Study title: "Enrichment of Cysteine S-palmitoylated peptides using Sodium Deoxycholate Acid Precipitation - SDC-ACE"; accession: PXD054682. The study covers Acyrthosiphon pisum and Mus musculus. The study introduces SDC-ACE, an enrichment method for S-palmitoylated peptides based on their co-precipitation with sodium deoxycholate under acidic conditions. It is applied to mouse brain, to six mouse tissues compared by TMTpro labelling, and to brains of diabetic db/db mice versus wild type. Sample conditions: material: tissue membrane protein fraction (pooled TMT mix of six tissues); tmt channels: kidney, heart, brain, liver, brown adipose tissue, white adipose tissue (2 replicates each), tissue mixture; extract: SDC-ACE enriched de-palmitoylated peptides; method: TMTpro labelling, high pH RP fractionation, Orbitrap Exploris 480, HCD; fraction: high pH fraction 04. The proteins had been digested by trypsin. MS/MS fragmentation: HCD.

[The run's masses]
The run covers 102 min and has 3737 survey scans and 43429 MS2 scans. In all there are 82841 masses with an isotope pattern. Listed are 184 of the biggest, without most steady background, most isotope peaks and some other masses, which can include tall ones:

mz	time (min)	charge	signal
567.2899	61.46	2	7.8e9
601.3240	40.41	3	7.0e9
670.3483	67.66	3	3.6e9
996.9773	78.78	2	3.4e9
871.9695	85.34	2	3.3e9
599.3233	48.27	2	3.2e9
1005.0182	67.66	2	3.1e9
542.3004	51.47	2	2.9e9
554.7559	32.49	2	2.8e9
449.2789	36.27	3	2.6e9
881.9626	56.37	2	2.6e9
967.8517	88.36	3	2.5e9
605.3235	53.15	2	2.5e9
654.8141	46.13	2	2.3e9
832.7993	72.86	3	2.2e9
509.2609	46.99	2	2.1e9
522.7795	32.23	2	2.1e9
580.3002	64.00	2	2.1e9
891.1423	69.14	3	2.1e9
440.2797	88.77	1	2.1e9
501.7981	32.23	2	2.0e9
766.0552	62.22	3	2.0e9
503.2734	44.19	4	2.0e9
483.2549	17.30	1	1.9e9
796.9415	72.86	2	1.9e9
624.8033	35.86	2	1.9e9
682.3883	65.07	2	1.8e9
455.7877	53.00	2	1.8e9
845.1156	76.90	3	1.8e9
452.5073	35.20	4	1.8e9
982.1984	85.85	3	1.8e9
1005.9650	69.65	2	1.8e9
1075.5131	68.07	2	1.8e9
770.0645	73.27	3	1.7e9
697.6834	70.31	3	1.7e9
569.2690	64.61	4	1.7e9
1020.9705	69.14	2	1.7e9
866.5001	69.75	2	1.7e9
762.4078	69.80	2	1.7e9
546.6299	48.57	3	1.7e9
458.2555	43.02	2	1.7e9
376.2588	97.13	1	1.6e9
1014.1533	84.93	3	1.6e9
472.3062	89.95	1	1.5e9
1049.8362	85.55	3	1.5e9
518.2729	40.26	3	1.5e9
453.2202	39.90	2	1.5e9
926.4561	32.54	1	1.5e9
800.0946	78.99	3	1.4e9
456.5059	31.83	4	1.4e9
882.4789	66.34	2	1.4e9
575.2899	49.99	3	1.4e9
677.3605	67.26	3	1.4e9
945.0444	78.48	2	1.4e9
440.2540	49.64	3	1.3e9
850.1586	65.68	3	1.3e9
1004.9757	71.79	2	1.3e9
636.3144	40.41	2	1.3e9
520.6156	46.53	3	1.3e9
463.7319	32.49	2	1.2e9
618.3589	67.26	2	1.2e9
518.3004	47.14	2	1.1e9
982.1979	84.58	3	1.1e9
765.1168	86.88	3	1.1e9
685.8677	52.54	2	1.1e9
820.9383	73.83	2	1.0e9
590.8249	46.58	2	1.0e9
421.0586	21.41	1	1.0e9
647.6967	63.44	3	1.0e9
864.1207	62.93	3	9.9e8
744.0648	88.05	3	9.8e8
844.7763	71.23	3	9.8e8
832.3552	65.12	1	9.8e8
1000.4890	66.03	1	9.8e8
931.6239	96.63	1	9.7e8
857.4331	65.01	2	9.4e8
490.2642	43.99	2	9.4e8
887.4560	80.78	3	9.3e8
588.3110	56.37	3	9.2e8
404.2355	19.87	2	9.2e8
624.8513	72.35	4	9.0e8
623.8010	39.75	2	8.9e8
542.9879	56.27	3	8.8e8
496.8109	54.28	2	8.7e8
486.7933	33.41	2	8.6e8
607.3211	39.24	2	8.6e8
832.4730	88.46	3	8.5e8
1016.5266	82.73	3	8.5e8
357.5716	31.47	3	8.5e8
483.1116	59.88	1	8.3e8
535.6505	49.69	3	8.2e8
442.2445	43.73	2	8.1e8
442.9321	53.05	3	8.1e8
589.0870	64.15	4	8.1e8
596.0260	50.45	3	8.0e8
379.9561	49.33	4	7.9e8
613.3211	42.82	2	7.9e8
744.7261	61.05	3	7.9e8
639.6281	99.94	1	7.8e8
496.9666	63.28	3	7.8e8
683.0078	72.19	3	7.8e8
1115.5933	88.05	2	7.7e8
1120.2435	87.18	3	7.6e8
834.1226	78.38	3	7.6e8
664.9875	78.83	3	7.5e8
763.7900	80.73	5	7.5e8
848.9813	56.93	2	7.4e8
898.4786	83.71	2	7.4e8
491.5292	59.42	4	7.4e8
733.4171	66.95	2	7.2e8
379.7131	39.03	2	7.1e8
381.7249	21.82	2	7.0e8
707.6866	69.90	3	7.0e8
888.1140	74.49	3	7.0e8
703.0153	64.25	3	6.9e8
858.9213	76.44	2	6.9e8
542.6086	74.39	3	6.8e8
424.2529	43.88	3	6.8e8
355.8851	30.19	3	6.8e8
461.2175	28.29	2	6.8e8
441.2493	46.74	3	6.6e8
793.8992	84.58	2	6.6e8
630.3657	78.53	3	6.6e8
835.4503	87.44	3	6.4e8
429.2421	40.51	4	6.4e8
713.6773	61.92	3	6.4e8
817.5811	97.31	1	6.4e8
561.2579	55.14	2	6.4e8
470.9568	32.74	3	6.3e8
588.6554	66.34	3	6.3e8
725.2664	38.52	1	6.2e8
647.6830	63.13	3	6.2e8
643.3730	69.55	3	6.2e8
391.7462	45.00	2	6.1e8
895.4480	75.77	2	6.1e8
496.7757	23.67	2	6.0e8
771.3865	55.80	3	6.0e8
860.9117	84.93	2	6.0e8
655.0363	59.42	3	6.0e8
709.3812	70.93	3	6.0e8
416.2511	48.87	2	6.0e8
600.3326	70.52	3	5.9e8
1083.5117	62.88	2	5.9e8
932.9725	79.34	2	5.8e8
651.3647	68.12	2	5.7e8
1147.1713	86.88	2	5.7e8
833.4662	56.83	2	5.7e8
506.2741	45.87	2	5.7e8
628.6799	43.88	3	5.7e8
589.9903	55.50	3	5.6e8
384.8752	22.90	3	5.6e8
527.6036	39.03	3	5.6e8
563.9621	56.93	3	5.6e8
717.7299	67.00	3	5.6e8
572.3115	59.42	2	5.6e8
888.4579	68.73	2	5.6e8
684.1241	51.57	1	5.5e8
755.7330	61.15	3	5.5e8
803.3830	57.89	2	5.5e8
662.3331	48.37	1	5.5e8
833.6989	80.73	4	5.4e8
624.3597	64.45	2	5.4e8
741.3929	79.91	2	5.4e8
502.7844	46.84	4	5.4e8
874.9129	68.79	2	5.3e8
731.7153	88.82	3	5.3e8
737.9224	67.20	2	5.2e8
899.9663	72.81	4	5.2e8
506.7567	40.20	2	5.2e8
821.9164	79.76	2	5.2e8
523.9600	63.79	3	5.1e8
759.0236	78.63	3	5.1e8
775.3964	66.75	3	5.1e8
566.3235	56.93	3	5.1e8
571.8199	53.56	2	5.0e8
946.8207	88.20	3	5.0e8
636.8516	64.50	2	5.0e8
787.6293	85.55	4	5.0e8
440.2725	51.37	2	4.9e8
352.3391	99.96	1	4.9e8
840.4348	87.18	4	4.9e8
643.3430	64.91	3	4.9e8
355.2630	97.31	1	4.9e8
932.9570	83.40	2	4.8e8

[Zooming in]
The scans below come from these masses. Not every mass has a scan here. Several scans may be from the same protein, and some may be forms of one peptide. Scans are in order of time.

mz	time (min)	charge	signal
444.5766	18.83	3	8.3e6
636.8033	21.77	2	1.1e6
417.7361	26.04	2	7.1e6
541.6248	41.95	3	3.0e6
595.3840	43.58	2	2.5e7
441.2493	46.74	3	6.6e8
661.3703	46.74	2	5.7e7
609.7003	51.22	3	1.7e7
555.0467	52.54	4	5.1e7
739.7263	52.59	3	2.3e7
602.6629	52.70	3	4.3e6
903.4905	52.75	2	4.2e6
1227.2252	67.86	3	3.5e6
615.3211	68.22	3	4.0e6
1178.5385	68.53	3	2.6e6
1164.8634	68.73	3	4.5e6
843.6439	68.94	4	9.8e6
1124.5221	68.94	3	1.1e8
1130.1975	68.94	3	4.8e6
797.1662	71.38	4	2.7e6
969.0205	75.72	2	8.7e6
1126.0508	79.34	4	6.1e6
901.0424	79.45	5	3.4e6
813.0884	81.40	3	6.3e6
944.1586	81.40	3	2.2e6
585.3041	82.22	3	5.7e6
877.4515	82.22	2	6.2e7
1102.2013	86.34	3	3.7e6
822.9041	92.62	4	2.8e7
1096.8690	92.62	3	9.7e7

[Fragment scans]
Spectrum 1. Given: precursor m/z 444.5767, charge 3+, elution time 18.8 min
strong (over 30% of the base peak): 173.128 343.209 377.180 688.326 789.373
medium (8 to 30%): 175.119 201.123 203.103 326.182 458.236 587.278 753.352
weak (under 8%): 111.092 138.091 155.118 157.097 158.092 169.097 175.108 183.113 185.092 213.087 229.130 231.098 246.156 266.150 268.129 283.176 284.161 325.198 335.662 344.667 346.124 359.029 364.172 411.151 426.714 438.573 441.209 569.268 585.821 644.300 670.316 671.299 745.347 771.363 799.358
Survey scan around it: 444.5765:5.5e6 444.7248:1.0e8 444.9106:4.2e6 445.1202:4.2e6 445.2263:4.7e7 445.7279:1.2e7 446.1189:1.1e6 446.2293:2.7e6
Possible peptides:
* GSGTRLREAASAR | 60%
* something else | 40%
Source protein: Immunoglobulin superfamily member 8 (Igsf8, Q8R366), if the peptide is right
Assignments:
m/z 158.09: y1-NH3
m/z 175.12: y1
m/z 229.13: y2-NH3
m/z 246.16: y2
m/z 438.57: precursor-H2O^3+
m/z 458.24: y5-NH3
m/z 585.82: y11-NH3^2+
m/z 587.28: y6-NH3

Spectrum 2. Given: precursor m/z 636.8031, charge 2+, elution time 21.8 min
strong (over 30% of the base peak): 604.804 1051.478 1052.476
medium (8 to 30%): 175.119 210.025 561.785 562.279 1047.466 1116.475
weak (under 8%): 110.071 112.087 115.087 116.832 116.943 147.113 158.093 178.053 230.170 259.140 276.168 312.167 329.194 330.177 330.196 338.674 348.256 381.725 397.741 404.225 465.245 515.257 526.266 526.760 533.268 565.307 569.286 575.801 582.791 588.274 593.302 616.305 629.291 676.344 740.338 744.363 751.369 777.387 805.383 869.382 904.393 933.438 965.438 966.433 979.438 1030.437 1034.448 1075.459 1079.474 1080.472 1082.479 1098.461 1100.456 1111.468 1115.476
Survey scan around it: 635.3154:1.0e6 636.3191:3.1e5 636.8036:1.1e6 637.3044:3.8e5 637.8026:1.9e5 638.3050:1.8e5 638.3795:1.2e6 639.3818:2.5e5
Possible peptides:
* (tmtpro)-C(cam)QM(ox)EQTR | 90%
Source protein: Low affinity immunoglobulin gamma Fc region receptor II (Fcgr2, P08101) (or a close relative)
Assignments:
m/z 112.09: immonium R-NH3
m/z 158.09: y1-NH3
m/z 175.12: y1
m/z 259.14: y2-NH3
m/z 276.17: y2
m/z 404.23: y3
m/z 465.25: b1
m/z 515.26: y4-H2O
m/z 533.27: y4
m/z 565.31: a2
m/z 593.30: b2
m/z 604.80: precursor-CH4SO^2+
m/z 616.31: y5-CH4SO
m/z 676.34: b3-CH4SO
m/z 740.34: b3
m/z 744.36: y6-CH4SO
m/z 805.38: b4-CH4SO
m/z 869.38: b4
m/z 933.44: b5-CH4SO
m/z 979.44: b5-H2O
m/z 1080.47: b6-H2O

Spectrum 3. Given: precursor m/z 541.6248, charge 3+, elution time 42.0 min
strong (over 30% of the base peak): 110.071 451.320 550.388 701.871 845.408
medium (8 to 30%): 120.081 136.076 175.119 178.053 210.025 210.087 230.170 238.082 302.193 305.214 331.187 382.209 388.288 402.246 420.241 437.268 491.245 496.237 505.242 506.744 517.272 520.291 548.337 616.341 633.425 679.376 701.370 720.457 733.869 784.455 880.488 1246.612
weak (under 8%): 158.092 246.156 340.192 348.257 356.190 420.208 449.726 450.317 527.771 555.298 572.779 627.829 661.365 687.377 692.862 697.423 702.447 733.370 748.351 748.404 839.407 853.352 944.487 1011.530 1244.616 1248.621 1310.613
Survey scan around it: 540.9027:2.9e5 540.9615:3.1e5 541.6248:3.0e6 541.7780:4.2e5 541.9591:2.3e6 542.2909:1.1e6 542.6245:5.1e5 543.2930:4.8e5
Possible peptides:
* DK(tmtpro)MC(cam)SM(ox)VK(tmtpro) | 99%
Source protein: Small ribosomal subunit protein eS1 (Rps3a, P97351)
Assignments:
m/z 305.21: intact tag
m/z 331.19: b3-H2O^2+
m/z 340.19: b3^2+
m/z 420.21: b4^2+
m/z 451.32: y1
m/z 520.29: precursor-CH4SO^3+
m/z 548.34: b2
m/z 550.39: y2
m/z 633.43: y3-CH4SO
m/z 661.37: b3-H2O
m/z 679.38: b3
m/z 697.42: y3
m/z 720.46: y4-CH4SO
m/z 784.46: y4
m/z 839.41: b4
m/z 880.49: y5-CH4SO
m/z 944.49: y5
m/z 1011.53: y6-CH4SO

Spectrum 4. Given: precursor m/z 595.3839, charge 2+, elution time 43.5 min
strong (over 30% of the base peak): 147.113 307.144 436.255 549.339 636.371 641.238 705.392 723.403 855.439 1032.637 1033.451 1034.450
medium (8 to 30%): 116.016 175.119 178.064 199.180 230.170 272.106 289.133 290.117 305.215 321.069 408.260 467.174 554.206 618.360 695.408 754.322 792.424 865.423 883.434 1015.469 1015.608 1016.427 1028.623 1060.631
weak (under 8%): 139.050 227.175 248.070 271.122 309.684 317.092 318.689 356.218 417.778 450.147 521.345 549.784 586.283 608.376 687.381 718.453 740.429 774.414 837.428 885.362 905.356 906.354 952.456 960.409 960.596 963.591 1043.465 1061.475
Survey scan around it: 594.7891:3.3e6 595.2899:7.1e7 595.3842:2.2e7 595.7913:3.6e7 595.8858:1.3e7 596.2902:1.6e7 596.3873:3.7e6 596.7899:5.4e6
Possible peptides: not identified

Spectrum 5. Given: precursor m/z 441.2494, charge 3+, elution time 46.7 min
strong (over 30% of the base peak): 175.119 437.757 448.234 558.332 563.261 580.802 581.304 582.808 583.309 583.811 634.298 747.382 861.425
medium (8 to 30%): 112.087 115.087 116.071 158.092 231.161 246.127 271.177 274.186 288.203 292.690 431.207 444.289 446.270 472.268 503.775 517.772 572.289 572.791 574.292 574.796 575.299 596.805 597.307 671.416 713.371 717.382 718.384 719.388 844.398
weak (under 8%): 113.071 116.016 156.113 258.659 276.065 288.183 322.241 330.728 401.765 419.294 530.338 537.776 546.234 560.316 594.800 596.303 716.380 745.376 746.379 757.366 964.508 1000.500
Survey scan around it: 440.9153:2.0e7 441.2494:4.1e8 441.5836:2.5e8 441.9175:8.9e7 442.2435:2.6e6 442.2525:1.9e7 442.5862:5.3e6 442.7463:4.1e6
Possible peptides:
* (tmtpro)-RNLADC(cam)LR | 99%
Source protein: Proteasome subunit beta type-2 (Psmb2, Q9R1P3)
Assignments:
m/z 112.09: immonium R-NH3
m/z 158.09: y1-NH3
m/z 175.12: y1
m/z 231.16: b1^2+
m/z 271.18: y2-NH3
m/z 276.07: int(DC(cam))
m/z 288.18: b2^2+
m/z 288.20: y2
m/z 431.21: y3-NH3
m/z 437.76: b5^2+
m/z 448.23: y3
m/z 517.77: b6^2+
m/z 546.23: y4-NH3
m/z 558.33: b2-NH3
m/z 563.26: y4
m/z 634.30: y5
m/z 671.42: b3-NH3
m/z 747.38: y6
m/z 844.40: y7-NH3
m/z 861.43: y7

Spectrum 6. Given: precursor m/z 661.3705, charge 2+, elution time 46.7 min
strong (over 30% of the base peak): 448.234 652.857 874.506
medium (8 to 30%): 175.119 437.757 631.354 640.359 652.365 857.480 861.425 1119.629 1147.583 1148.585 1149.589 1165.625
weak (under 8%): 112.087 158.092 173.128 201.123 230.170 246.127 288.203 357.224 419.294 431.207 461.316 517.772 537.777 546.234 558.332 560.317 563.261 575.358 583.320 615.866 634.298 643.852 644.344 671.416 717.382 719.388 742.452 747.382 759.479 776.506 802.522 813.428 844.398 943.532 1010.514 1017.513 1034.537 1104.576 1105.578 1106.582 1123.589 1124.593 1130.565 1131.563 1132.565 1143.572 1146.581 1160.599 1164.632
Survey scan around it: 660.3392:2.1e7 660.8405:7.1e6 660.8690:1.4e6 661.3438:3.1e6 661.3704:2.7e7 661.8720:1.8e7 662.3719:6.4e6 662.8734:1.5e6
Same neutral mass as scan 5, at another charge and at about the same time. Shared peaks include that scan's b6^2+, y1, y2, y3, y4, y5, y6 and y7.
Possible peptides:
* (tmtpro)-RNLADC(cam)LR | 99%
Source protein: Proteasome subunit beta type-2 (Psmb2, Q9R1P3)
Assignments:
m/z 112.09: immonium R-NH3
m/z 158.09: y1-NH3
m/z 175.12: y1
m/z 288.20: y2
m/z 431.21: y3-NH3
m/z 437.76: b5^2+
m/z 448.23: y3
m/z 461.32: b1
m/z 517.77: b6^2+
m/z 546.23: y4-NH3
m/z 558.33: b2-NH3
m/z 563.26: y4
m/z 575.36: b2
m/z 634.30: y5
m/z 652.37: precursor-H2O^2+
m/z 652.86: precursor-NH3^2+
m/z 671.42: b3-NH3
m/z 742.45: b4-NH3
m/z 747.38: y6
m/z 759.48: b4
m/z 844.40: y7-NH3
m/z 857.48: b5-NH3
m/z 861.43: y7
m/z 874.51: b5
m/z 1017.51: b6-NH3
m/z 1034.54: b6

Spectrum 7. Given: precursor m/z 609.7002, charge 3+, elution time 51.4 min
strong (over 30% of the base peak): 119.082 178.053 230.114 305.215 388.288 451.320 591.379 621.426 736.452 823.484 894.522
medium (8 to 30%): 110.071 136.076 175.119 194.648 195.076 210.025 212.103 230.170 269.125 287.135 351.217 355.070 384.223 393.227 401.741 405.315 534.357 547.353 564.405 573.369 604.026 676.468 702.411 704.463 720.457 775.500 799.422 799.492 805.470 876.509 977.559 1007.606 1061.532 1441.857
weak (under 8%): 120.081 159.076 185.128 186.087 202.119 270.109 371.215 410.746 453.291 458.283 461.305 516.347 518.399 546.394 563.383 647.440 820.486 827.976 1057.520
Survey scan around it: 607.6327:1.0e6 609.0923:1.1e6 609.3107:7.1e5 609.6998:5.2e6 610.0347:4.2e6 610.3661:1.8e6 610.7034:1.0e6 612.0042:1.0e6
Possible peptides:
* TQGTK(tmtpro)IASDGLK(tmtpro) | 99%
Source protein: Small ribosomal subunit protein eS1 (Rps3a, P97351)
Assignments:
m/z 159.08: int(GT)
m/z 185.13: int(IA)
m/z 186.09: int(QG)
m/z 202.12: a2
m/z 212.10: b2-H2O
m/z 230.11: b2
m/z 269.13: b3-H2O
m/z 270.11: b3-NH3
m/z 287.14: b3
m/z 305.22: intact tag
m/z 401.74: b5-H2O^2+
m/z 410.75: b5^2+
m/z 451.32: y1
m/z 458.28: b6-H2O^2+
m/z 516.35: int(TK(tmtpro)-H2O)
m/z 534.36: int(TK(tmtpro))
m/z 546.39: y2-H2O
m/z 564.41: y2
m/z 573.37: int(GTK(tmtpro)-H2O)
m/z 591.38: int(GTK(tmtpro))
m/z 604.03: precursor-NH3^3+
m/z 621.43: y3
m/z 647.44: int(TK(tmtpro)I)
m/z 704.46: int(GTK(tmtpro)I)
m/z 720.46: y8^2+
m/z 736.45: y4
m/z 799.49: y10^2+
m/z 805.47: y5-H2O
m/z 820.49: b5
m/z 823.48: y5
m/z 876.51: y6-H2O
m/z 894.52: y6
m/z 1007.61: y7

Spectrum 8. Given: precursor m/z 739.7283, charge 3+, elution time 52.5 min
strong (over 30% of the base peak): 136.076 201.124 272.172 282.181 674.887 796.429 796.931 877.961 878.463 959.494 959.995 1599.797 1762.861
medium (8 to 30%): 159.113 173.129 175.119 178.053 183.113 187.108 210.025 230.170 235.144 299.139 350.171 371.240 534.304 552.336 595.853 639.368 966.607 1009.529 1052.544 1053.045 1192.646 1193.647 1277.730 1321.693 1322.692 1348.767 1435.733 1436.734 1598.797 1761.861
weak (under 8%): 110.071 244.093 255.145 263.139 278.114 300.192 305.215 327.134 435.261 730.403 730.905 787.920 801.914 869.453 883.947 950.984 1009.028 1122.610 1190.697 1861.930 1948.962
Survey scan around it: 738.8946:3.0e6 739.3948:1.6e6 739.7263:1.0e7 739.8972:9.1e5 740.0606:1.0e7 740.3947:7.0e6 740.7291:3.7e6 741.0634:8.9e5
Possible peptides:
* ISVYYNEASSHK(tmtpro)YVPR | 99%
Source protein: Tubulin beta-3 chain (Tubb3, Q9ERD7)
Assignments:
m/z 110.07: immonium H
m/z 136.08: immonium Y
m/z 159.11: int(SV-CO)
m/z 173.13: a2
m/z 175.12: y1
m/z 183.11: b2-H2O
m/z 187.11: int(SV)
m/z 201.12: b2
m/z 235.14: int(VY-CO)
m/z 244.09: int(NE)
m/z 255.15: y2-NH3
m/z 263.14: int(VY)
m/z 272.17: y2
m/z 278.11: int(YN)
m/z 282.18: b3-H2O
m/z 299.14: int(YY-CO)
m/z 300.19: b3
m/z 305.22: intact tag
m/z 327.13: int(YY)
m/z 350.17: int(SVY)
m/z 371.24: y3
m/z 534.30: y4
m/z 552.34: y6^2+
m/z 595.85: y7^2+
m/z 639.37: y8^2+
m/z 674.89: y9^2+
m/z 730.40: y10-H2O^2+
m/z 730.91: y10-H2O^2+ M+1
m/z 787.92: y11-NH3^2+
m/z 796.43: y11^2+
m/z 796.93: y11^2+ M+1
m/z 869.45: y12-NH3^2+
m/z 877.96: y12^2+
m/z 878.46: y12^2+ M+1
m/z 950.98: y13-NH3^2+
m/z 959.49: y13^2+
m/z 960.00: y13^2+ M+1
m/z 966.61: y5
m/z 1009.03: y14^2+
m/z 1052.54: y15^2+
m/z 1053.05: y15^2+ M+1
m/z 1190.70: y7
m/z 1277.73: y8
m/z 1348.77: y9

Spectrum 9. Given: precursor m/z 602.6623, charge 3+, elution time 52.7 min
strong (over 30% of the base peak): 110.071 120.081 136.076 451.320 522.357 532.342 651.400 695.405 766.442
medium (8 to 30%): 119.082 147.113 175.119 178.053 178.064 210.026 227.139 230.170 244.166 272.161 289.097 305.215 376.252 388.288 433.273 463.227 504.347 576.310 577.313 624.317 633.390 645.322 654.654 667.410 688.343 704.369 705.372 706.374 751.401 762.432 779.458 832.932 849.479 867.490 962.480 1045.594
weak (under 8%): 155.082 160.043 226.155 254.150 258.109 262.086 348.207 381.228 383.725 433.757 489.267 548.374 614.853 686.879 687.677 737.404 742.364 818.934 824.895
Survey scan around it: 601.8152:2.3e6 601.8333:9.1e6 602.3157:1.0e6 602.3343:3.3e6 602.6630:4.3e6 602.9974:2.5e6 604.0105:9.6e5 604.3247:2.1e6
Possible peptides:
* (tmtpro)-AGVYATC(cam)QEAK(tmtpro) | 99%
Source protein: E3 ubiquitin-protein ligase UBR1 (Ubr1, O70481)
Assignments:
m/z 136.08: immonium Y
m/z 258.11: int(QE)
m/z 262.09: int(TC(cam))
m/z 289.10: int(C(cam)Q)
m/z 305.22: intact tag
m/z 376.25: b1
m/z 381.23: y4-H2O^2+
m/z 433.27: b2
m/z 451.32: y1
m/z 504.35: a3
m/z 522.36: y2
m/z 532.34: b3
m/z 633.39: y3-H2O
m/z 651.40: y3
m/z 667.41: a4
m/z 695.41: b4
m/z 762.43: y4-NH3
m/z 766.44: b5
m/z 779.46: y4
m/z 849.48: b6-H2O
m/z 867.49: b6

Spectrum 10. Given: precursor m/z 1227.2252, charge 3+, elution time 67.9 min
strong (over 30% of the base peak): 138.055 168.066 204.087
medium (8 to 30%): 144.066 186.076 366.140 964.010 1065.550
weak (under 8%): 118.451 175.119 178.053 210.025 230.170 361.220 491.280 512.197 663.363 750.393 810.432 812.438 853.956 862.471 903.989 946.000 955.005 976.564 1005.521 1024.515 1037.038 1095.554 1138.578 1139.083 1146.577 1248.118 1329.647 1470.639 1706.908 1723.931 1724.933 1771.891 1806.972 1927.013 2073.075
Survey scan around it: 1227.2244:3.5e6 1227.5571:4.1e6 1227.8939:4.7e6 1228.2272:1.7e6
Possible peptides:
* (tmtpro)-GETASLLC(cam)NISVR plus an N-glycan near 1956 Da; its composition is open | 90%
Source protein: Immunoglobulin superfamily member 8 (Igsf8, Q8R366)
Assignments:
m/z 138.06: HexNAc fragment oxonium
m/z 144.07: HexNAc fragment oxonium
m/z 168.07: HexNAc-2H2O oxonium
m/z 175.12: y1
m/z 186.08: HexNAc-H2O oxonium
m/z 204.09: HexNAc oxonium
m/z 361.22: y3
m/z 366.14: HexHexNAc oxonium
m/z 491.28: b2
m/z 512.20: HexHexNAcFuc oxonium
m/z 663.36: b4
m/z 750.39: b5
m/z 862.47: Y0^2+
m/z 964.01: Y1^2+
m/z 976.56: b7
m/z 1037.04: Y1+Fuc^2+
m/z 1065.55: Y2^2+
m/z 1138.58: Y2+Fuc^2+
m/z 1139.08: Y2+Fuc^2+ M+1
m/z 1146.58: Y3^2+
m/z 1723.93: Y0
m/z 1724.93: Y0 M+1
m/z 1927.01: Y1
m/z 2073.08: Y1+Fuc

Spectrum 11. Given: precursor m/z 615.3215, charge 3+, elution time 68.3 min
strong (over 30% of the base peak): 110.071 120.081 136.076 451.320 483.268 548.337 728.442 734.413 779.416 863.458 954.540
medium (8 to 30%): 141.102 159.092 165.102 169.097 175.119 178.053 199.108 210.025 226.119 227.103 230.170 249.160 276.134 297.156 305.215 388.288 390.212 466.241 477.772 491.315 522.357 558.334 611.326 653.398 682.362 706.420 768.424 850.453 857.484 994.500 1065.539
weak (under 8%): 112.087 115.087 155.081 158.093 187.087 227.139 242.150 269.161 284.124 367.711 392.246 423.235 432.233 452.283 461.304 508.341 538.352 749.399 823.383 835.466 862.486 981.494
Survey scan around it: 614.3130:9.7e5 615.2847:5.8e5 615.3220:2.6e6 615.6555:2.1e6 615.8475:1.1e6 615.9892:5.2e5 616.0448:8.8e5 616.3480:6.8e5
Possible peptides:
* (tmtpro)-SVGWEMAPAGAPGPGR | 99%
Source protein: Immunoglobulin superfamily member 8 (Igsf8, Q8R366)
Assignments:
m/z 112.09: immonium R-NH3
m/z 141.10: int(AP-CO)
m/z 155.08: int(PG)
m/z 158.09: y1-NH3
m/z 159.09: immonium W
m/z 165.10: y3^2+
m/z 169.10: int(AP)
m/z 175.12: y1
m/z 226.12: int(PAG)
m/z 297.16: int(APAG)
m/z 305.22: intact tag
m/z 390.21: y9^2+
m/z 392.25: b1
m/z 466.24: y5-NH3
m/z 483.27: y5
m/z 491.32: b2
m/z 548.34: b3
m/z 611.33: y7
m/z 682.36: y8
m/z 706.42: a4
m/z 734.41: b4
m/z 779.42: y9
m/z 835.47: a5
m/z 850.45: y10
m/z 863.46: b5
m/z 981.49: y11
m/z 994.50: b6
m/z 1065.54: b7

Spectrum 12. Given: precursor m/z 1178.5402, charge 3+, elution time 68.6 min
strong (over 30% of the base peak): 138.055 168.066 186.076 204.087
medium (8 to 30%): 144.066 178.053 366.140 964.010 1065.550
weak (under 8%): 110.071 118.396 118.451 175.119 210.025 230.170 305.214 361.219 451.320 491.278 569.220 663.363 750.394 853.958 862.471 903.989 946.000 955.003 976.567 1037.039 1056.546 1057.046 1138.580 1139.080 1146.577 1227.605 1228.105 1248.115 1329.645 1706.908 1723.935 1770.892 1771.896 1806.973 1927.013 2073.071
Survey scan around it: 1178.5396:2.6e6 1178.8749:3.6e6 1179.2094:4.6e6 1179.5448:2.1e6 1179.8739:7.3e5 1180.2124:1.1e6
Possible peptides:
* (tmtpro)-GETASLLC(cam)N(HexNAc5Hex4Fuc1)ISVR | 90%
Source protein: Immunoglobulin superfamily member 8 (Igsf8, Q8R366)
Assignments:
m/z 138.06: HexNAc fragment oxonium
m/z 144.07: HexNAc fragment oxonium
m/z 168.07: HexNAc-2H2O oxonium
m/z 175.12: y1
m/z 186.08: HexNAc-H2O oxonium
m/z 204.09: HexNAc oxonium
m/z 305.21: intact tag
m/z 361.22: y3
m/z 366.14: HexHexNAc oxonium
m/z 491.28: b2
m/z 663.36: b4
m/z 750.39: b5
m/z 862.47: Y0^2+
m/z 964.01: Y1^2+
m/z 976.57: b7
m/z 1037.04: Y1+Fuc^2+
m/z 1065.55: Y2^2+
m/z 1138.58: Y2+Fuc^2+
m/z 1139.08: Y2+Fuc^2+ M+1
m/z 1146.58: Y3^2+
m/z 1227.61: Y4^2+
m/z 1723.94: Y0
m/z 1927.01: Y1
m/z 2073.07: Y1+Fuc

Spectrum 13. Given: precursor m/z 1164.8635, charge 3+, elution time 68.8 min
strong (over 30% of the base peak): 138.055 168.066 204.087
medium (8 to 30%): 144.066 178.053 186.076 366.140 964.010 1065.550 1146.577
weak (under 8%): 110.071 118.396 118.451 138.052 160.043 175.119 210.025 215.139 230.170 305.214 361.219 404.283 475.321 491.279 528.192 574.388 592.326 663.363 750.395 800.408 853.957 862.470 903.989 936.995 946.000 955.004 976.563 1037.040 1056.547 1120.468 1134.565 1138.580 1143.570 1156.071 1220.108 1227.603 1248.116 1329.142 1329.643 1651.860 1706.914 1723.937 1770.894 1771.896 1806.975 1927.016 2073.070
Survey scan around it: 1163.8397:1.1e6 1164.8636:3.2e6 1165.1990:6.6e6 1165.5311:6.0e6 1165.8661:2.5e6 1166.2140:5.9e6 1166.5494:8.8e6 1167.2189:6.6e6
Possible peptides:
* (tmtpro)-GETASLLC(cam)N(HexNAc4Hex5Fuc1)ISVR | 90%
Source protein: Immunoglobulin superfamily member 8 (Igsf8, Q8R366)
Assignments:
m/z 138.06: HexNAc fragment oxonium
m/z 144.07: HexNAc fragment oxonium
m/z 168.07: HexNAc-2H2O oxonium
m/z 175.12: y1
m/z 186.08: HexNAc-H2O oxonium
m/z 204.09: HexNAc oxonium
m/z 305.21: intact tag
m/z 361.22: y3
m/z 366.14: HexHexNAc oxonium
m/z 491.28: b2
m/z 528.19: Hex2HexNAc oxonium
m/z 592.33: b3
m/z 663.36: b4
m/z 750.40: b5
m/z 862.47: Y0^2+
m/z 964.01: Y1^2+
m/z 976.56: b7
m/z 1037.04: Y1+Fuc^2+
m/z 1065.55: Y2^2+
m/z 1138.58: Y2+Fuc^2+
m/z 1146.58: Y3^2+
m/z 1227.60: Y4^2+
m/z 1723.94: Y0
m/z 1927.02: Y1
m/z 2073.07: Y1+Fuc

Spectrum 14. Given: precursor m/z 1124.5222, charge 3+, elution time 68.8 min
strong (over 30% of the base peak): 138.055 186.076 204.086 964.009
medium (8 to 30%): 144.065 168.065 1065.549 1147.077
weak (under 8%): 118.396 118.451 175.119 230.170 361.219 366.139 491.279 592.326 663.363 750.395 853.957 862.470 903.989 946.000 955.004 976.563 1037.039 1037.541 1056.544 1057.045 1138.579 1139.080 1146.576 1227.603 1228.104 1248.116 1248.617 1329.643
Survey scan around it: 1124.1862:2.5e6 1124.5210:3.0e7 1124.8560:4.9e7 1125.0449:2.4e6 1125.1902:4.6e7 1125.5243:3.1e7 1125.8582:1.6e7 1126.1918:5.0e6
Possible peptides:
* (tmtpro)-GETASLLC(cam)N(HexNAc5Hex3Fuc1)ISVR | 90%
Source protein: Immunoglobulin superfamily member 8 (Igsf8, Q8R366)
Assignments:
m/z 138.06: HexNAc fragment oxonium
m/z 144.07: HexNAc fragment oxonium
m/z 168.07: HexNAc-2H2O oxonium
m/z 175.12: y1
m/z 186.08: HexNAc-H2O oxonium
m/z 204.09: HexNAc oxonium
m/z 361.22: y3
m/z 366.14: HexHexNAc oxonium
m/z 491.28: b2
m/z 592.33: b3
m/z 663.36: b4
m/z 750.40: b5
m/z 862.47: Y0^2+
m/z 964.01: Y1^2+
m/z 976.56: b7
m/z 1037.04: Y1+Fuc^2+
m/z 1037.54: Y1+Fuc^2+ M+1
m/z 1065.55: Y2^2+
m/z 1138.58: Y2+Fuc^2+
m/z 1139.08: Y2+Fuc^2+ M+1
m/z 1146.58: Y3^2+
m/z 1147.08: Y3^2+ M+1
m/z 1227.60: Y4^2+
m/z 1228.10: Y4^2+ M+1

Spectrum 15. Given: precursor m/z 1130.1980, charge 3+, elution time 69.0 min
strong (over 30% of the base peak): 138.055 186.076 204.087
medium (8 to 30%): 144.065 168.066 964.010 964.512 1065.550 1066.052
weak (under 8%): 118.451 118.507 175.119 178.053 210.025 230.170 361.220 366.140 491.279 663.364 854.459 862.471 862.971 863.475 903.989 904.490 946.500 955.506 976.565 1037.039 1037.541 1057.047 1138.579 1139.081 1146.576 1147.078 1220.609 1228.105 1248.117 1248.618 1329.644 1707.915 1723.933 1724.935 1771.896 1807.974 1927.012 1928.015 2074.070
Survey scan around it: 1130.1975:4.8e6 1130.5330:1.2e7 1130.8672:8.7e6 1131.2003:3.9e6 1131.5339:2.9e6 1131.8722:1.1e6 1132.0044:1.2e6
Possible peptides:
* (tmtpro)-GETASLLC(cam)NISVR with an N-glycan of about 1664 Da, composition not settled, taking the precursor as the M+1 isotope peak | 90%
Source protein: Immunoglobulin superfamily member 8 (Igsf8, Q8R366)
Assignments:
m/z 138.06: HexNAc fragment oxonium
m/z 144.07: HexNAc fragment oxonium
m/z 168.07: HexNAc-2H2O oxonium
m/z 175.12: y1
m/z 186.08: HexNAc-H2O oxonium
m/z 204.09: HexNAc oxonium
m/z 361.22: y3
m/z 366.14: HexHexNAc oxonium
m/z 491.28: b2
m/z 663.36: b4
m/z 862.47: Y0^2+
m/z 862.97: Y0^2+ M+1
m/z 863.48: b6
m/z 964.01: Y1^2+
m/z 964.51: Y1^2+ M+1
m/z 976.57: b7
m/z 1065.55: Y2^2+
m/z 1066.05: Y2^2+ M+1
m/z 1146.58: Y3^2+
m/z 1147.08: Y3^2+ M+1
m/z 1723.93: Y0
m/z 1724.94: Y0 M+1
m/z 1927.01: Y1
m/z 1928.02: Y1 M+1

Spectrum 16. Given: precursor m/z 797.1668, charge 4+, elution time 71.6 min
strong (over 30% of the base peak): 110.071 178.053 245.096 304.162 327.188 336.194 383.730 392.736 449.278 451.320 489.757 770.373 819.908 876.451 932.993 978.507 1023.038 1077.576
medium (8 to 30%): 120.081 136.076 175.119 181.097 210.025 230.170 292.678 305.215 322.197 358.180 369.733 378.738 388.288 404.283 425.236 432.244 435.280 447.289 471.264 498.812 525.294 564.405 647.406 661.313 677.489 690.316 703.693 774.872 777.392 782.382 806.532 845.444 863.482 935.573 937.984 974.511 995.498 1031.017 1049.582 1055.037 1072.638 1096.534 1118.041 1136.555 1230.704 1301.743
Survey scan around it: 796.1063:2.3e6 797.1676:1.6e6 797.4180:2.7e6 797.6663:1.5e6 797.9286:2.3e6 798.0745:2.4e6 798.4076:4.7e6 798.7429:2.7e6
Possible peptides:
* VK(tmtpro)DTDDVPM(ox)ILVGNK(tmtpro)C(cam)DLEDER | 85%
* VK(tmtpro)DTDDVP(ox)MILVGNK(tmtpro)C(cam)DLEDER | 10%
Same sequence; the site is what is uncertain.
Source protein: Ras-related protein Rap-1b (Rap1b, Q99JI6)
Assignments, taking the likeliest candidate:
m/z 175.12: y1
m/z 304.16: y2
m/z 305.22: intact tag
m/z 358.18: int(PM(ox)I)
m/z 432.24: b5^2+
m/z 471.26: int(PM(ox)IL)
m/z 489.76: b6^2+
m/z 647.41: b3
m/z 661.31: y5
m/z 703.69: y15^3+
m/z 770.37: y10^2+
m/z 819.91: y11^2+
m/z 863.48: b5
m/z 876.45: y12^2+
m/z 932.99: y13^2+
m/z 978.51: b6
m/z 1023.04: y15-CH4SO^2+
m/z 1049.58: a7
m/z 1055.04: y15^2+
m/z 1077.58: b7

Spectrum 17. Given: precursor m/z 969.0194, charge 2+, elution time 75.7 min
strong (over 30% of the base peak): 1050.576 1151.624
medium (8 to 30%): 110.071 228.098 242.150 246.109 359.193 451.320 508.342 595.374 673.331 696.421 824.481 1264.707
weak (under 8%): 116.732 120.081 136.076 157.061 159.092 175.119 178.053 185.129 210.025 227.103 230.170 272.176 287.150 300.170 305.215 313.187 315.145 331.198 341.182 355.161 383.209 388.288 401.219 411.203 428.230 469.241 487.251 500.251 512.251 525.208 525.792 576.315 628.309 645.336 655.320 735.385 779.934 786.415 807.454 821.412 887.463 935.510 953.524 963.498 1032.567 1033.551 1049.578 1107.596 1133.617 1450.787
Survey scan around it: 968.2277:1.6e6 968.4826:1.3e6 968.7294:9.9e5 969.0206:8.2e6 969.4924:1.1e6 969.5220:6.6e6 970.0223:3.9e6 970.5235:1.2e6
Possible peptides:
* SSALQWLTPEQTSGK(tmtpro) | 99%
Source protein: Leukotriene A-4 hydrolase (Lta4h, P24527)
Assignments:
m/z 157.06: b2-H2O
m/z 159.09: immonium W
m/z 185.13: int(AL)
m/z 227.10: int(PE)
m/z 228.10: b3-H2O
m/z 242.15: int(LQ)
m/z 246.11: b3
m/z 272.18: int(WL-CO)
m/z 287.15: int(QW-CO)
m/z 300.17: int(WL)
m/z 305.22: intact tag
m/z 313.19: int(ALQ)
m/z 315.15: int(QW)
m/z 331.20: a4
m/z 341.18: b4-H2O
m/z 355.16: int(PEQ)
m/z 359.19: b4
m/z 383.21: int(WLT-H2O)
m/z 401.22: int(WLT)
m/z 428.23: int(LQW)
m/z 451.32: y1
m/z 469.24: b5-H2O
m/z 487.25: b5
m/z 508.34: y2
m/z 525.79: y7^2+
m/z 576.32: y8^2+
m/z 595.37: y3
m/z 645.34: a6
m/z 655.32: b6-H2O
m/z 673.33: b6
m/z 696.42: y4
m/z 786.42: b7
m/z 807.45: y5-NH3
m/z 824.48: y5
m/z 887.46: b8
m/z 935.51: y6-H2O
m/z 953.52: y6
m/z 1032.57: y7-H2O
m/z 1033.55: y7-NH3
m/z 1050.58: y7
m/z 1133.62: y8-H2O
m/z 1151.62: y8
m/z 1264.71: y9
m/z 1450.79: y10

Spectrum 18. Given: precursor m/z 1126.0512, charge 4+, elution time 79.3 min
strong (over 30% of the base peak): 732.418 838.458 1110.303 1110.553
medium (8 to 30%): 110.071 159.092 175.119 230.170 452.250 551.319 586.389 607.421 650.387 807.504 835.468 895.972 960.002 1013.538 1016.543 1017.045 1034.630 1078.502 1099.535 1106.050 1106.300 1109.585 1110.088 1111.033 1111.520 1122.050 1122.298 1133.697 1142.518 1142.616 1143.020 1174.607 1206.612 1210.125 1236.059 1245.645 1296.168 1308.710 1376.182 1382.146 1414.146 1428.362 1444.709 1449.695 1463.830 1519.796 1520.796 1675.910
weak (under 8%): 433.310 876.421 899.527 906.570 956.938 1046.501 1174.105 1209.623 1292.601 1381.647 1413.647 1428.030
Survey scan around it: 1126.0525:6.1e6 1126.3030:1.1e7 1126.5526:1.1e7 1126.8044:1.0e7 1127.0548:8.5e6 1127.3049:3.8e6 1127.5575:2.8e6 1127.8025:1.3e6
Possible peptides:
* (tmtpro)-M(ox)VVGGAQAGDSGTYHC(cam)TAAEWIQDPDGSWVQVAEK(tmtpro)R | 99%
Source protein: Immunoglobulin superfamily member 8 (Igsf8, Q8R366)
Assignments:
m/z 110.07: immonium H
m/z 159.09: immonium W
m/z 175.12: y1
m/z 452.25: b1
m/z 551.32: b2
m/z 586.39: b3-CH4SO
m/z 607.42: y2
m/z 650.39: b3
m/z 732.42: y10^2+
m/z 807.50: y4
m/z 835.47: b6
m/z 838.46: y12^2+
m/z 876.42: b15^2+
m/z 895.97: y13^2+
m/z 899.53: b7-CH4SO
m/z 906.57: y5
m/z 960.00: y14^2+
m/z 1016.54: y15^2+
m/z 1017.05: y15^2+ M+1
m/z 1034.63: y6
m/z 1109.59: y16^2+
m/z 1110.09: y16^2+ M+1
m/z 1133.70: y7
m/z 1142.52: b20^2+
m/z 1142.62: b10-CH4SO
m/z 1143.02: b20^2+ M+1
m/z 1174.11: y17^2+
m/z 1174.61: y17^2+ M+1
m/z 1206.61: b10
m/z 1209.62: y18^2+
m/z 1210.13: y18^2+ M+1
m/z 1413.65: b24^2+
m/z 1414.15: b24^2+ M+1
m/z 1463.83: y10
m/z 1675.91: y12

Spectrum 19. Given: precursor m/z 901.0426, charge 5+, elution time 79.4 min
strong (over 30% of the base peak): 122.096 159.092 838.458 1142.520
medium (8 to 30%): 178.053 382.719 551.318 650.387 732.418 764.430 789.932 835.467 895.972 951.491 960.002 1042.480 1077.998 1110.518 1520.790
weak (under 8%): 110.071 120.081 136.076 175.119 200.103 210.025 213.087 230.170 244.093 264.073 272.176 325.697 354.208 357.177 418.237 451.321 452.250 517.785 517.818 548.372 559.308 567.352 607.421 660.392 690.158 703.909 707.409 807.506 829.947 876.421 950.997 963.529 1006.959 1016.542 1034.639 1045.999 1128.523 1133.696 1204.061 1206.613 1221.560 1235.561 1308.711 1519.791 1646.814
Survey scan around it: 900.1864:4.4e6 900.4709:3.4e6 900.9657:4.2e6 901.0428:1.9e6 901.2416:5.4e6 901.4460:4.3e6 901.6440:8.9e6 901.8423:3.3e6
Same neutral mass as scan 18, at another charge and at about the same time. The peaks in common include that scan's y2, y4, y7, y10^2+, y12^2+, y13^2+, y14^2+ and y15^2+.
Possible peptides:
* (tmtpro)-M(ox)VVGGAQAGDSGTYHC(cam)TAAEWIQDPDGSWVQVAEK(tmtpro)R | 99%
Source protein: Immunoglobulin superfamily member 8 (Igsf8, Q8R366)
Assignments:
m/z 110.07: immonium H
m/z 136.08: immonium Y
m/z 159.09: immonium W
m/z 175.12: y1
m/z 200.10: int(AQ)
m/z 213.09: int(DP)
m/z 244.09: int(QD)
m/z 357.18: int(IQD)
m/z 452.25: b1
m/z 517.82: y6^2+
m/z 551.32: b2
m/z 559.31: y12^3+
m/z 567.35: y7^2+
m/z 607.42: y2
m/z 650.39: b3
m/z 660.39: y8^2+
m/z 703.91: y9^2+
m/z 707.41: b4
m/z 732.42: y10^2+
m/z 764.43: b5
m/z 789.93: y11^2+
m/z 807.51: y4
m/z 829.95: y12-NH3^2+
m/z 835.47: b6
m/z 838.46: y12^2+
m/z 876.42: b15^2+
m/z 895.97: y13^2+
m/z 951.00: y14-H2O^2+
m/z 951.49: y14-NH3^2+
m/z 960.00: y14^2+
m/z 963.53: b7
m/z 1006.96: b17^2+
m/z 1016.54: y15^2+
m/z 1042.48: b18^2+
m/z 1078.00: b19^2+
m/z 1133.70: y7
m/z 1142.52: b20^2+
m/z 1206.61: b10
m/z 1235.56: b21^2+

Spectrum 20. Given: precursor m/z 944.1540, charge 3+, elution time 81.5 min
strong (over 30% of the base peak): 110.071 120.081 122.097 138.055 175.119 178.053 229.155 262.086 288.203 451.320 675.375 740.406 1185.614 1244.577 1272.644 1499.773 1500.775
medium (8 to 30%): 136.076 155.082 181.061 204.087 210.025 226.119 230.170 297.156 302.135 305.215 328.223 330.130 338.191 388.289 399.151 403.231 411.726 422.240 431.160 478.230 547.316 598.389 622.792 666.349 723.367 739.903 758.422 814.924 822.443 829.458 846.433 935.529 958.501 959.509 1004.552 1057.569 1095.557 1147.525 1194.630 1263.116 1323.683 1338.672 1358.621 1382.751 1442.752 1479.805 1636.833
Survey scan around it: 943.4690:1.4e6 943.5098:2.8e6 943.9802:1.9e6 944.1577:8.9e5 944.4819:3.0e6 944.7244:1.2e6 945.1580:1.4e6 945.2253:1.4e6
Possible peptides:
* (tmtpro)-NQQFLC(cam)VHGGLSPEINTLDDIR | 99%
Source protein: Protein phosphatase 3 catalytic subunit alpha (Ppp3ca, P63328)
Assignments:
m/z 110.07: immonium H
m/z 120.08: immonium F
m/z 175.12: y1
m/z 288.20: y2
m/z 305.22: intact tag
m/z 403.23: y3
m/z 547.32: b2
m/z 666.35: b8^2+
m/z 675.38: b3
m/z 723.37: b10^2+
m/z 822.44: b4
m/z 846.43: y7
m/z 935.53: b5
m/z 959.51: y8
m/z 1095.56: b6
m/z 1185.61: y10
m/z 1194.63: b7
m/z 1263.12: b20-H2O^2+
m/z 1272.64: y11
m/z 1442.75: y13
m/z 1499.77: y14
m/z 1500.78: y14 M+1
m/z 1636.83: y15

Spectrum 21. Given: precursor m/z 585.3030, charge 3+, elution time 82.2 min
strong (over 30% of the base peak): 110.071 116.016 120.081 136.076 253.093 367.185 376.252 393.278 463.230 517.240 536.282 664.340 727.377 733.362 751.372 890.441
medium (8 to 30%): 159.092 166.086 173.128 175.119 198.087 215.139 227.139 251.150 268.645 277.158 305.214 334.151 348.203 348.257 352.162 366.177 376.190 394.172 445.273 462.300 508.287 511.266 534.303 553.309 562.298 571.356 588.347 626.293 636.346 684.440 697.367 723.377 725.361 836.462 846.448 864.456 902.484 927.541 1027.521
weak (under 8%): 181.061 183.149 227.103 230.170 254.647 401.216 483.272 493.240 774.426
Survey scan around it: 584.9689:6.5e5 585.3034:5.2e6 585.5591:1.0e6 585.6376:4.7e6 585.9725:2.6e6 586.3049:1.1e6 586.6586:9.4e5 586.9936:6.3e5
Possible peptides:
* (tmtpro)-AC(cam)QSIYPLHDVF | 99%
Source protein: Small ribosomal subunit protein eS1 (Rps3a, P97351)
Assignments:
m/z 110.07: immonium H
m/z 120.08: immonium F
m/z 136.08: immonium Y
m/z 166.09: y1
m/z 251.15: int(LH)
m/z 253.09: int(HD)
m/z 305.21: intact tag
m/z 348.20: int(PLH)
m/z 348.26: a1
m/z 352.16: int(HDV)
m/z 366.18: int(LHD)
m/z 376.25: b1
m/z 463.23: int(PLHD)
m/z 508.29: a2
m/z 511.27: int(YPLH)
m/z 517.24: y4
m/z 536.28: b2
m/z 562.30: int(PLHDV)
m/z 636.35: a3
m/z 664.34: b3
m/z 723.38: a4
m/z 727.38: y6
m/z 733.36: b4-H2O
m/z 751.37: b4
m/z 836.46: a5
m/z 846.45: b5-H2O
m/z 864.46: b5
m/z 890.44: y7
m/z 1027.52: b6

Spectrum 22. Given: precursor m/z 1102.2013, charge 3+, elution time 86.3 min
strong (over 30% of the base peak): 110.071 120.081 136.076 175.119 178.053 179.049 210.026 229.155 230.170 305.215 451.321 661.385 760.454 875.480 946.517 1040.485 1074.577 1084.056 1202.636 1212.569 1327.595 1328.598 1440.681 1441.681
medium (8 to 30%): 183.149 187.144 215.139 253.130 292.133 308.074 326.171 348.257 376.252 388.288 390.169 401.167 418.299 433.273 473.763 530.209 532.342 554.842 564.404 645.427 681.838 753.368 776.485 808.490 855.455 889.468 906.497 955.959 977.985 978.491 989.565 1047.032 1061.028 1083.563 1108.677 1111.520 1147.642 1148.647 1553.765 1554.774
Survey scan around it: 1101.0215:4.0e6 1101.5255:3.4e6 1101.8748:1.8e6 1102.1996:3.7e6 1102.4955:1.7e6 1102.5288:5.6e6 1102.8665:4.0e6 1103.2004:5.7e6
Possible peptides:
* (tmtpro)-QVEVDAQQC(cam)M(ox)LEILDTAGTEQFTAMR | 99%
Source protein: Ras-related protein Rap-1b (Rap1b, Q99JI6)
Assignments:
m/z 120.08: immonium F
m/z 175.12: y1
m/z 305.22: intact tag
m/z 390.17: int(M(ox)LE)
m/z 433.27: b1
m/z 532.34: b2
m/z 661.39: b3
m/z 753.37: y6
m/z 760.45: b4
m/z 875.48: b5
m/z 946.52: b6
m/z 1040.49: y9
m/z 1074.58: b7
m/z 1111.52: y10
m/z 1202.64: b8
m/z 1212.57: y11
m/z 1327.60: y12
m/z 1328.60: y12 M+1
m/z 1440.68: y13
m/z 1441.68: y13 M+1
m/z 1553.77: y14
m/z 1554.77: y14 M+1

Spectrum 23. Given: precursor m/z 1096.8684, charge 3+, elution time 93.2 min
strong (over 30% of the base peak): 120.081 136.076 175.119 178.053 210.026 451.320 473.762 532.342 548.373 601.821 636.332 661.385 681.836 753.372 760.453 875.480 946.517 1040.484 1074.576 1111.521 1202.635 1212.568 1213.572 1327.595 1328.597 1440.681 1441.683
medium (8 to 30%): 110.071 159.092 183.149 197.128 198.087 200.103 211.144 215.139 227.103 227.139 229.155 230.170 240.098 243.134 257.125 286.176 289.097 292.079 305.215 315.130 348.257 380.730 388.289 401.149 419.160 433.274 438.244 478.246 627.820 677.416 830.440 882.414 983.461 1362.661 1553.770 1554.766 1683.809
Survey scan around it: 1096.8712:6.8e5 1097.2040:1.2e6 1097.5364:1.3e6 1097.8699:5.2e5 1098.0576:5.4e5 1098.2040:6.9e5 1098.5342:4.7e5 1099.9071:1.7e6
Compared with scan 22, the neutral mass is about 16.00 Da lighter. Shared peaks include scan 22's y1, y6, y9, y10, y11, y12, y13 and y14.
Possible peptides:
* (tmtpro)-QVEVDAQQC(cam)MLEILDTAGTEQFTAMR | 99%
Source protein: Ras-related protein Rap-1b (Rap1b, Q99JI6)
Assignments:
m/z 120.08: immonium F
m/z 175.12: y1
m/z 200.10: int(AQ)
m/z 215.14: int(LE-CO)
m/z 243.13: int(LE)
m/z 257.13: int(QQ)
m/z 289.10: int(QC(cam))
m/z 292.08: int(C(cam)M)
m/z 305.22: intact tag
m/z 315.13: int(DAQ)
m/z 433.27: b1
m/z 478.25: y4
m/z 532.34: b2
m/z 661.39: b3
m/z 753.37: y6
m/z 760.45: b4
m/z 875.48: b5
m/z 882.41: y7
m/z 946.52: b6
m/z 983.46: y8
m/z 1040.48: y9
m/z 1074.58: b7
m/z 1111.52: y10
m/z 1202.64: b8
m/z 1212.57: y11
m/z 1213.57: y11 M+1
m/z 1327.60: y12
m/z 1328.60: y12 M+1
m/z 1362.66: b9
m/z 1440.68: y13
m/z 1441.68: y13 M+1
m/z 1553.77: y14
m/z 1554.77: y14 M+1

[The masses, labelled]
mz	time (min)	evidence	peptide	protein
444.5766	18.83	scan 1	GSGTRLREAASAR (uncertain)	Igsf8, if the peptide is right
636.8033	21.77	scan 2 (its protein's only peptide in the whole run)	(tmtpro)-C(cam)QM(ox)EQTR	Fcgr2 (or a close relative) (rests on one peptide)
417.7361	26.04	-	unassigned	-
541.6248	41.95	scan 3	DK(tmtpro)MC(cam)SM(ox)VK(tmtpro)	Rps3a
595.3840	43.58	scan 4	unassigned	-
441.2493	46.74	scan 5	(tmtpro)-RNLADC(cam)LR	Psmb2
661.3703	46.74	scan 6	(tmtpro)-RNLADC(cam)LR	Psmb2
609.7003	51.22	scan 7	TQGTK(tmtpro)IASDGLK(tmtpro)	Rps3a
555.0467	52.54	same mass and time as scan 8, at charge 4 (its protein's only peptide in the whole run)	ISVYYNEASSHK(tmtpro)YVPR	Tubb3 (rests on one peptide)
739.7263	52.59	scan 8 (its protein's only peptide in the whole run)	ISVYYNEASSHK(tmtpro)YVPR	Tubb3 (rests on one peptide)
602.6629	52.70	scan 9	(tmtpro)-AGVYATC(cam)QEAK(tmtpro)	Ubr1
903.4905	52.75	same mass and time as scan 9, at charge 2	(tmtpro)-AGVYATC(cam)QEAK(tmtpro)	Ubr1
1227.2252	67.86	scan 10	(tmtpro)-GETASLLC(cam)NISVR plus an N-glycan near 1956 Da; its composition is open	Igsf8
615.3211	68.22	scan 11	(tmtpro)-SVGWEMAPAGAPGPGR	Igsf8
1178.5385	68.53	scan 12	(tmtpro)-GETASLLC(cam)N(HexNAc5Hex4Fuc1)ISVR	Igsf8
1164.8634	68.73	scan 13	(tmtpro)-GETASLLC(cam)N(HexNAc4Hex5Fuc1)ISVR	Igsf8
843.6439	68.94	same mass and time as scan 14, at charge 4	(tmtpro)-GETASLLC(cam)N(HexNAc5Hex3Fuc1)ISVR	Igsf8
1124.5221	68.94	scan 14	(tmtpro)-GETASLLC(cam)N(HexNAc5Hex3Fuc1)ISVR	Igsf8
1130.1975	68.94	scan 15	(tmtpro)-GETASLLC(cam)NISVR carrying about 1664 Da of N-glycan of unsettled composition, taking the precursor as the M+1 isotope peak	Igsf8
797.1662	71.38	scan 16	VK(tmtpro)DTDDVPM(ox)ILVGNK(tmtpro)C(cam)DLEDER (site uncertain)	Rap1b
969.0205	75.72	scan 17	SSALQWLTPEQTSGK(tmtpro)	Lta4h
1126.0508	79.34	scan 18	(tmtpro)-M(ox)VVGGAQAGDSGTYHC(cam)TAAEWIQDPDGSWVQVAEK(tmtpro)R	Igsf8
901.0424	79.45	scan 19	(tmtpro)-M(ox)VVGGAQAGDSGTYHC(cam)TAAEWIQDPDGSWVQVAEK(tmtpro)R	Igsf8
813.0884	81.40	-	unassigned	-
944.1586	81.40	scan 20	(tmtpro)-NQQFLC(cam)VHGGLSPEINTLDDIR	Ppp3ca
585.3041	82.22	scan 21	(tmtpro)-AC(cam)QSIYPLHDVF	Rps3a
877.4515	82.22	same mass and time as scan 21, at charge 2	(tmtpro)-AC(cam)QSIYPLHDVF	Rps3a
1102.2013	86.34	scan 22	(tmtpro)-QVEVDAQQC(cam)M(ox)LEILDTAGTEQFTAMR	Rap1b
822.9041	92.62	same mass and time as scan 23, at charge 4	(tmtpro)-QVEVDAQQC(cam)MLEILDTAGTEQFTAMR	Rap1b
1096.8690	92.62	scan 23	(tmtpro)-QVEVDAQQC(cam)MLEILDTAGTEQFTAMR	Rap1b

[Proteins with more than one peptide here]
- Scans 3, 7 and 21: 3 peptides of Small ribosomal subunit protein eS1 (Rps3a, P97351). These scans cover residues 52-63, 108-115 and 200-211 of its 264 residues.
- Scans 10, 11, 12, 13, 14, 15, 18 and 19: 3 peptides of Immunoglobulin superfamily member 8 (Igsf8, Q8R366). These scans cover residues 253-288, 340-355 and 453-465 of its 611 residues. Scan 1 may belong here too.
- Scans 16, 22 and 23: 2 peptides of Ras-related protein Rap-1b (Rap1b, Q99JI6). These scans cover residues 43-68 and 103-124 of its 184 residues.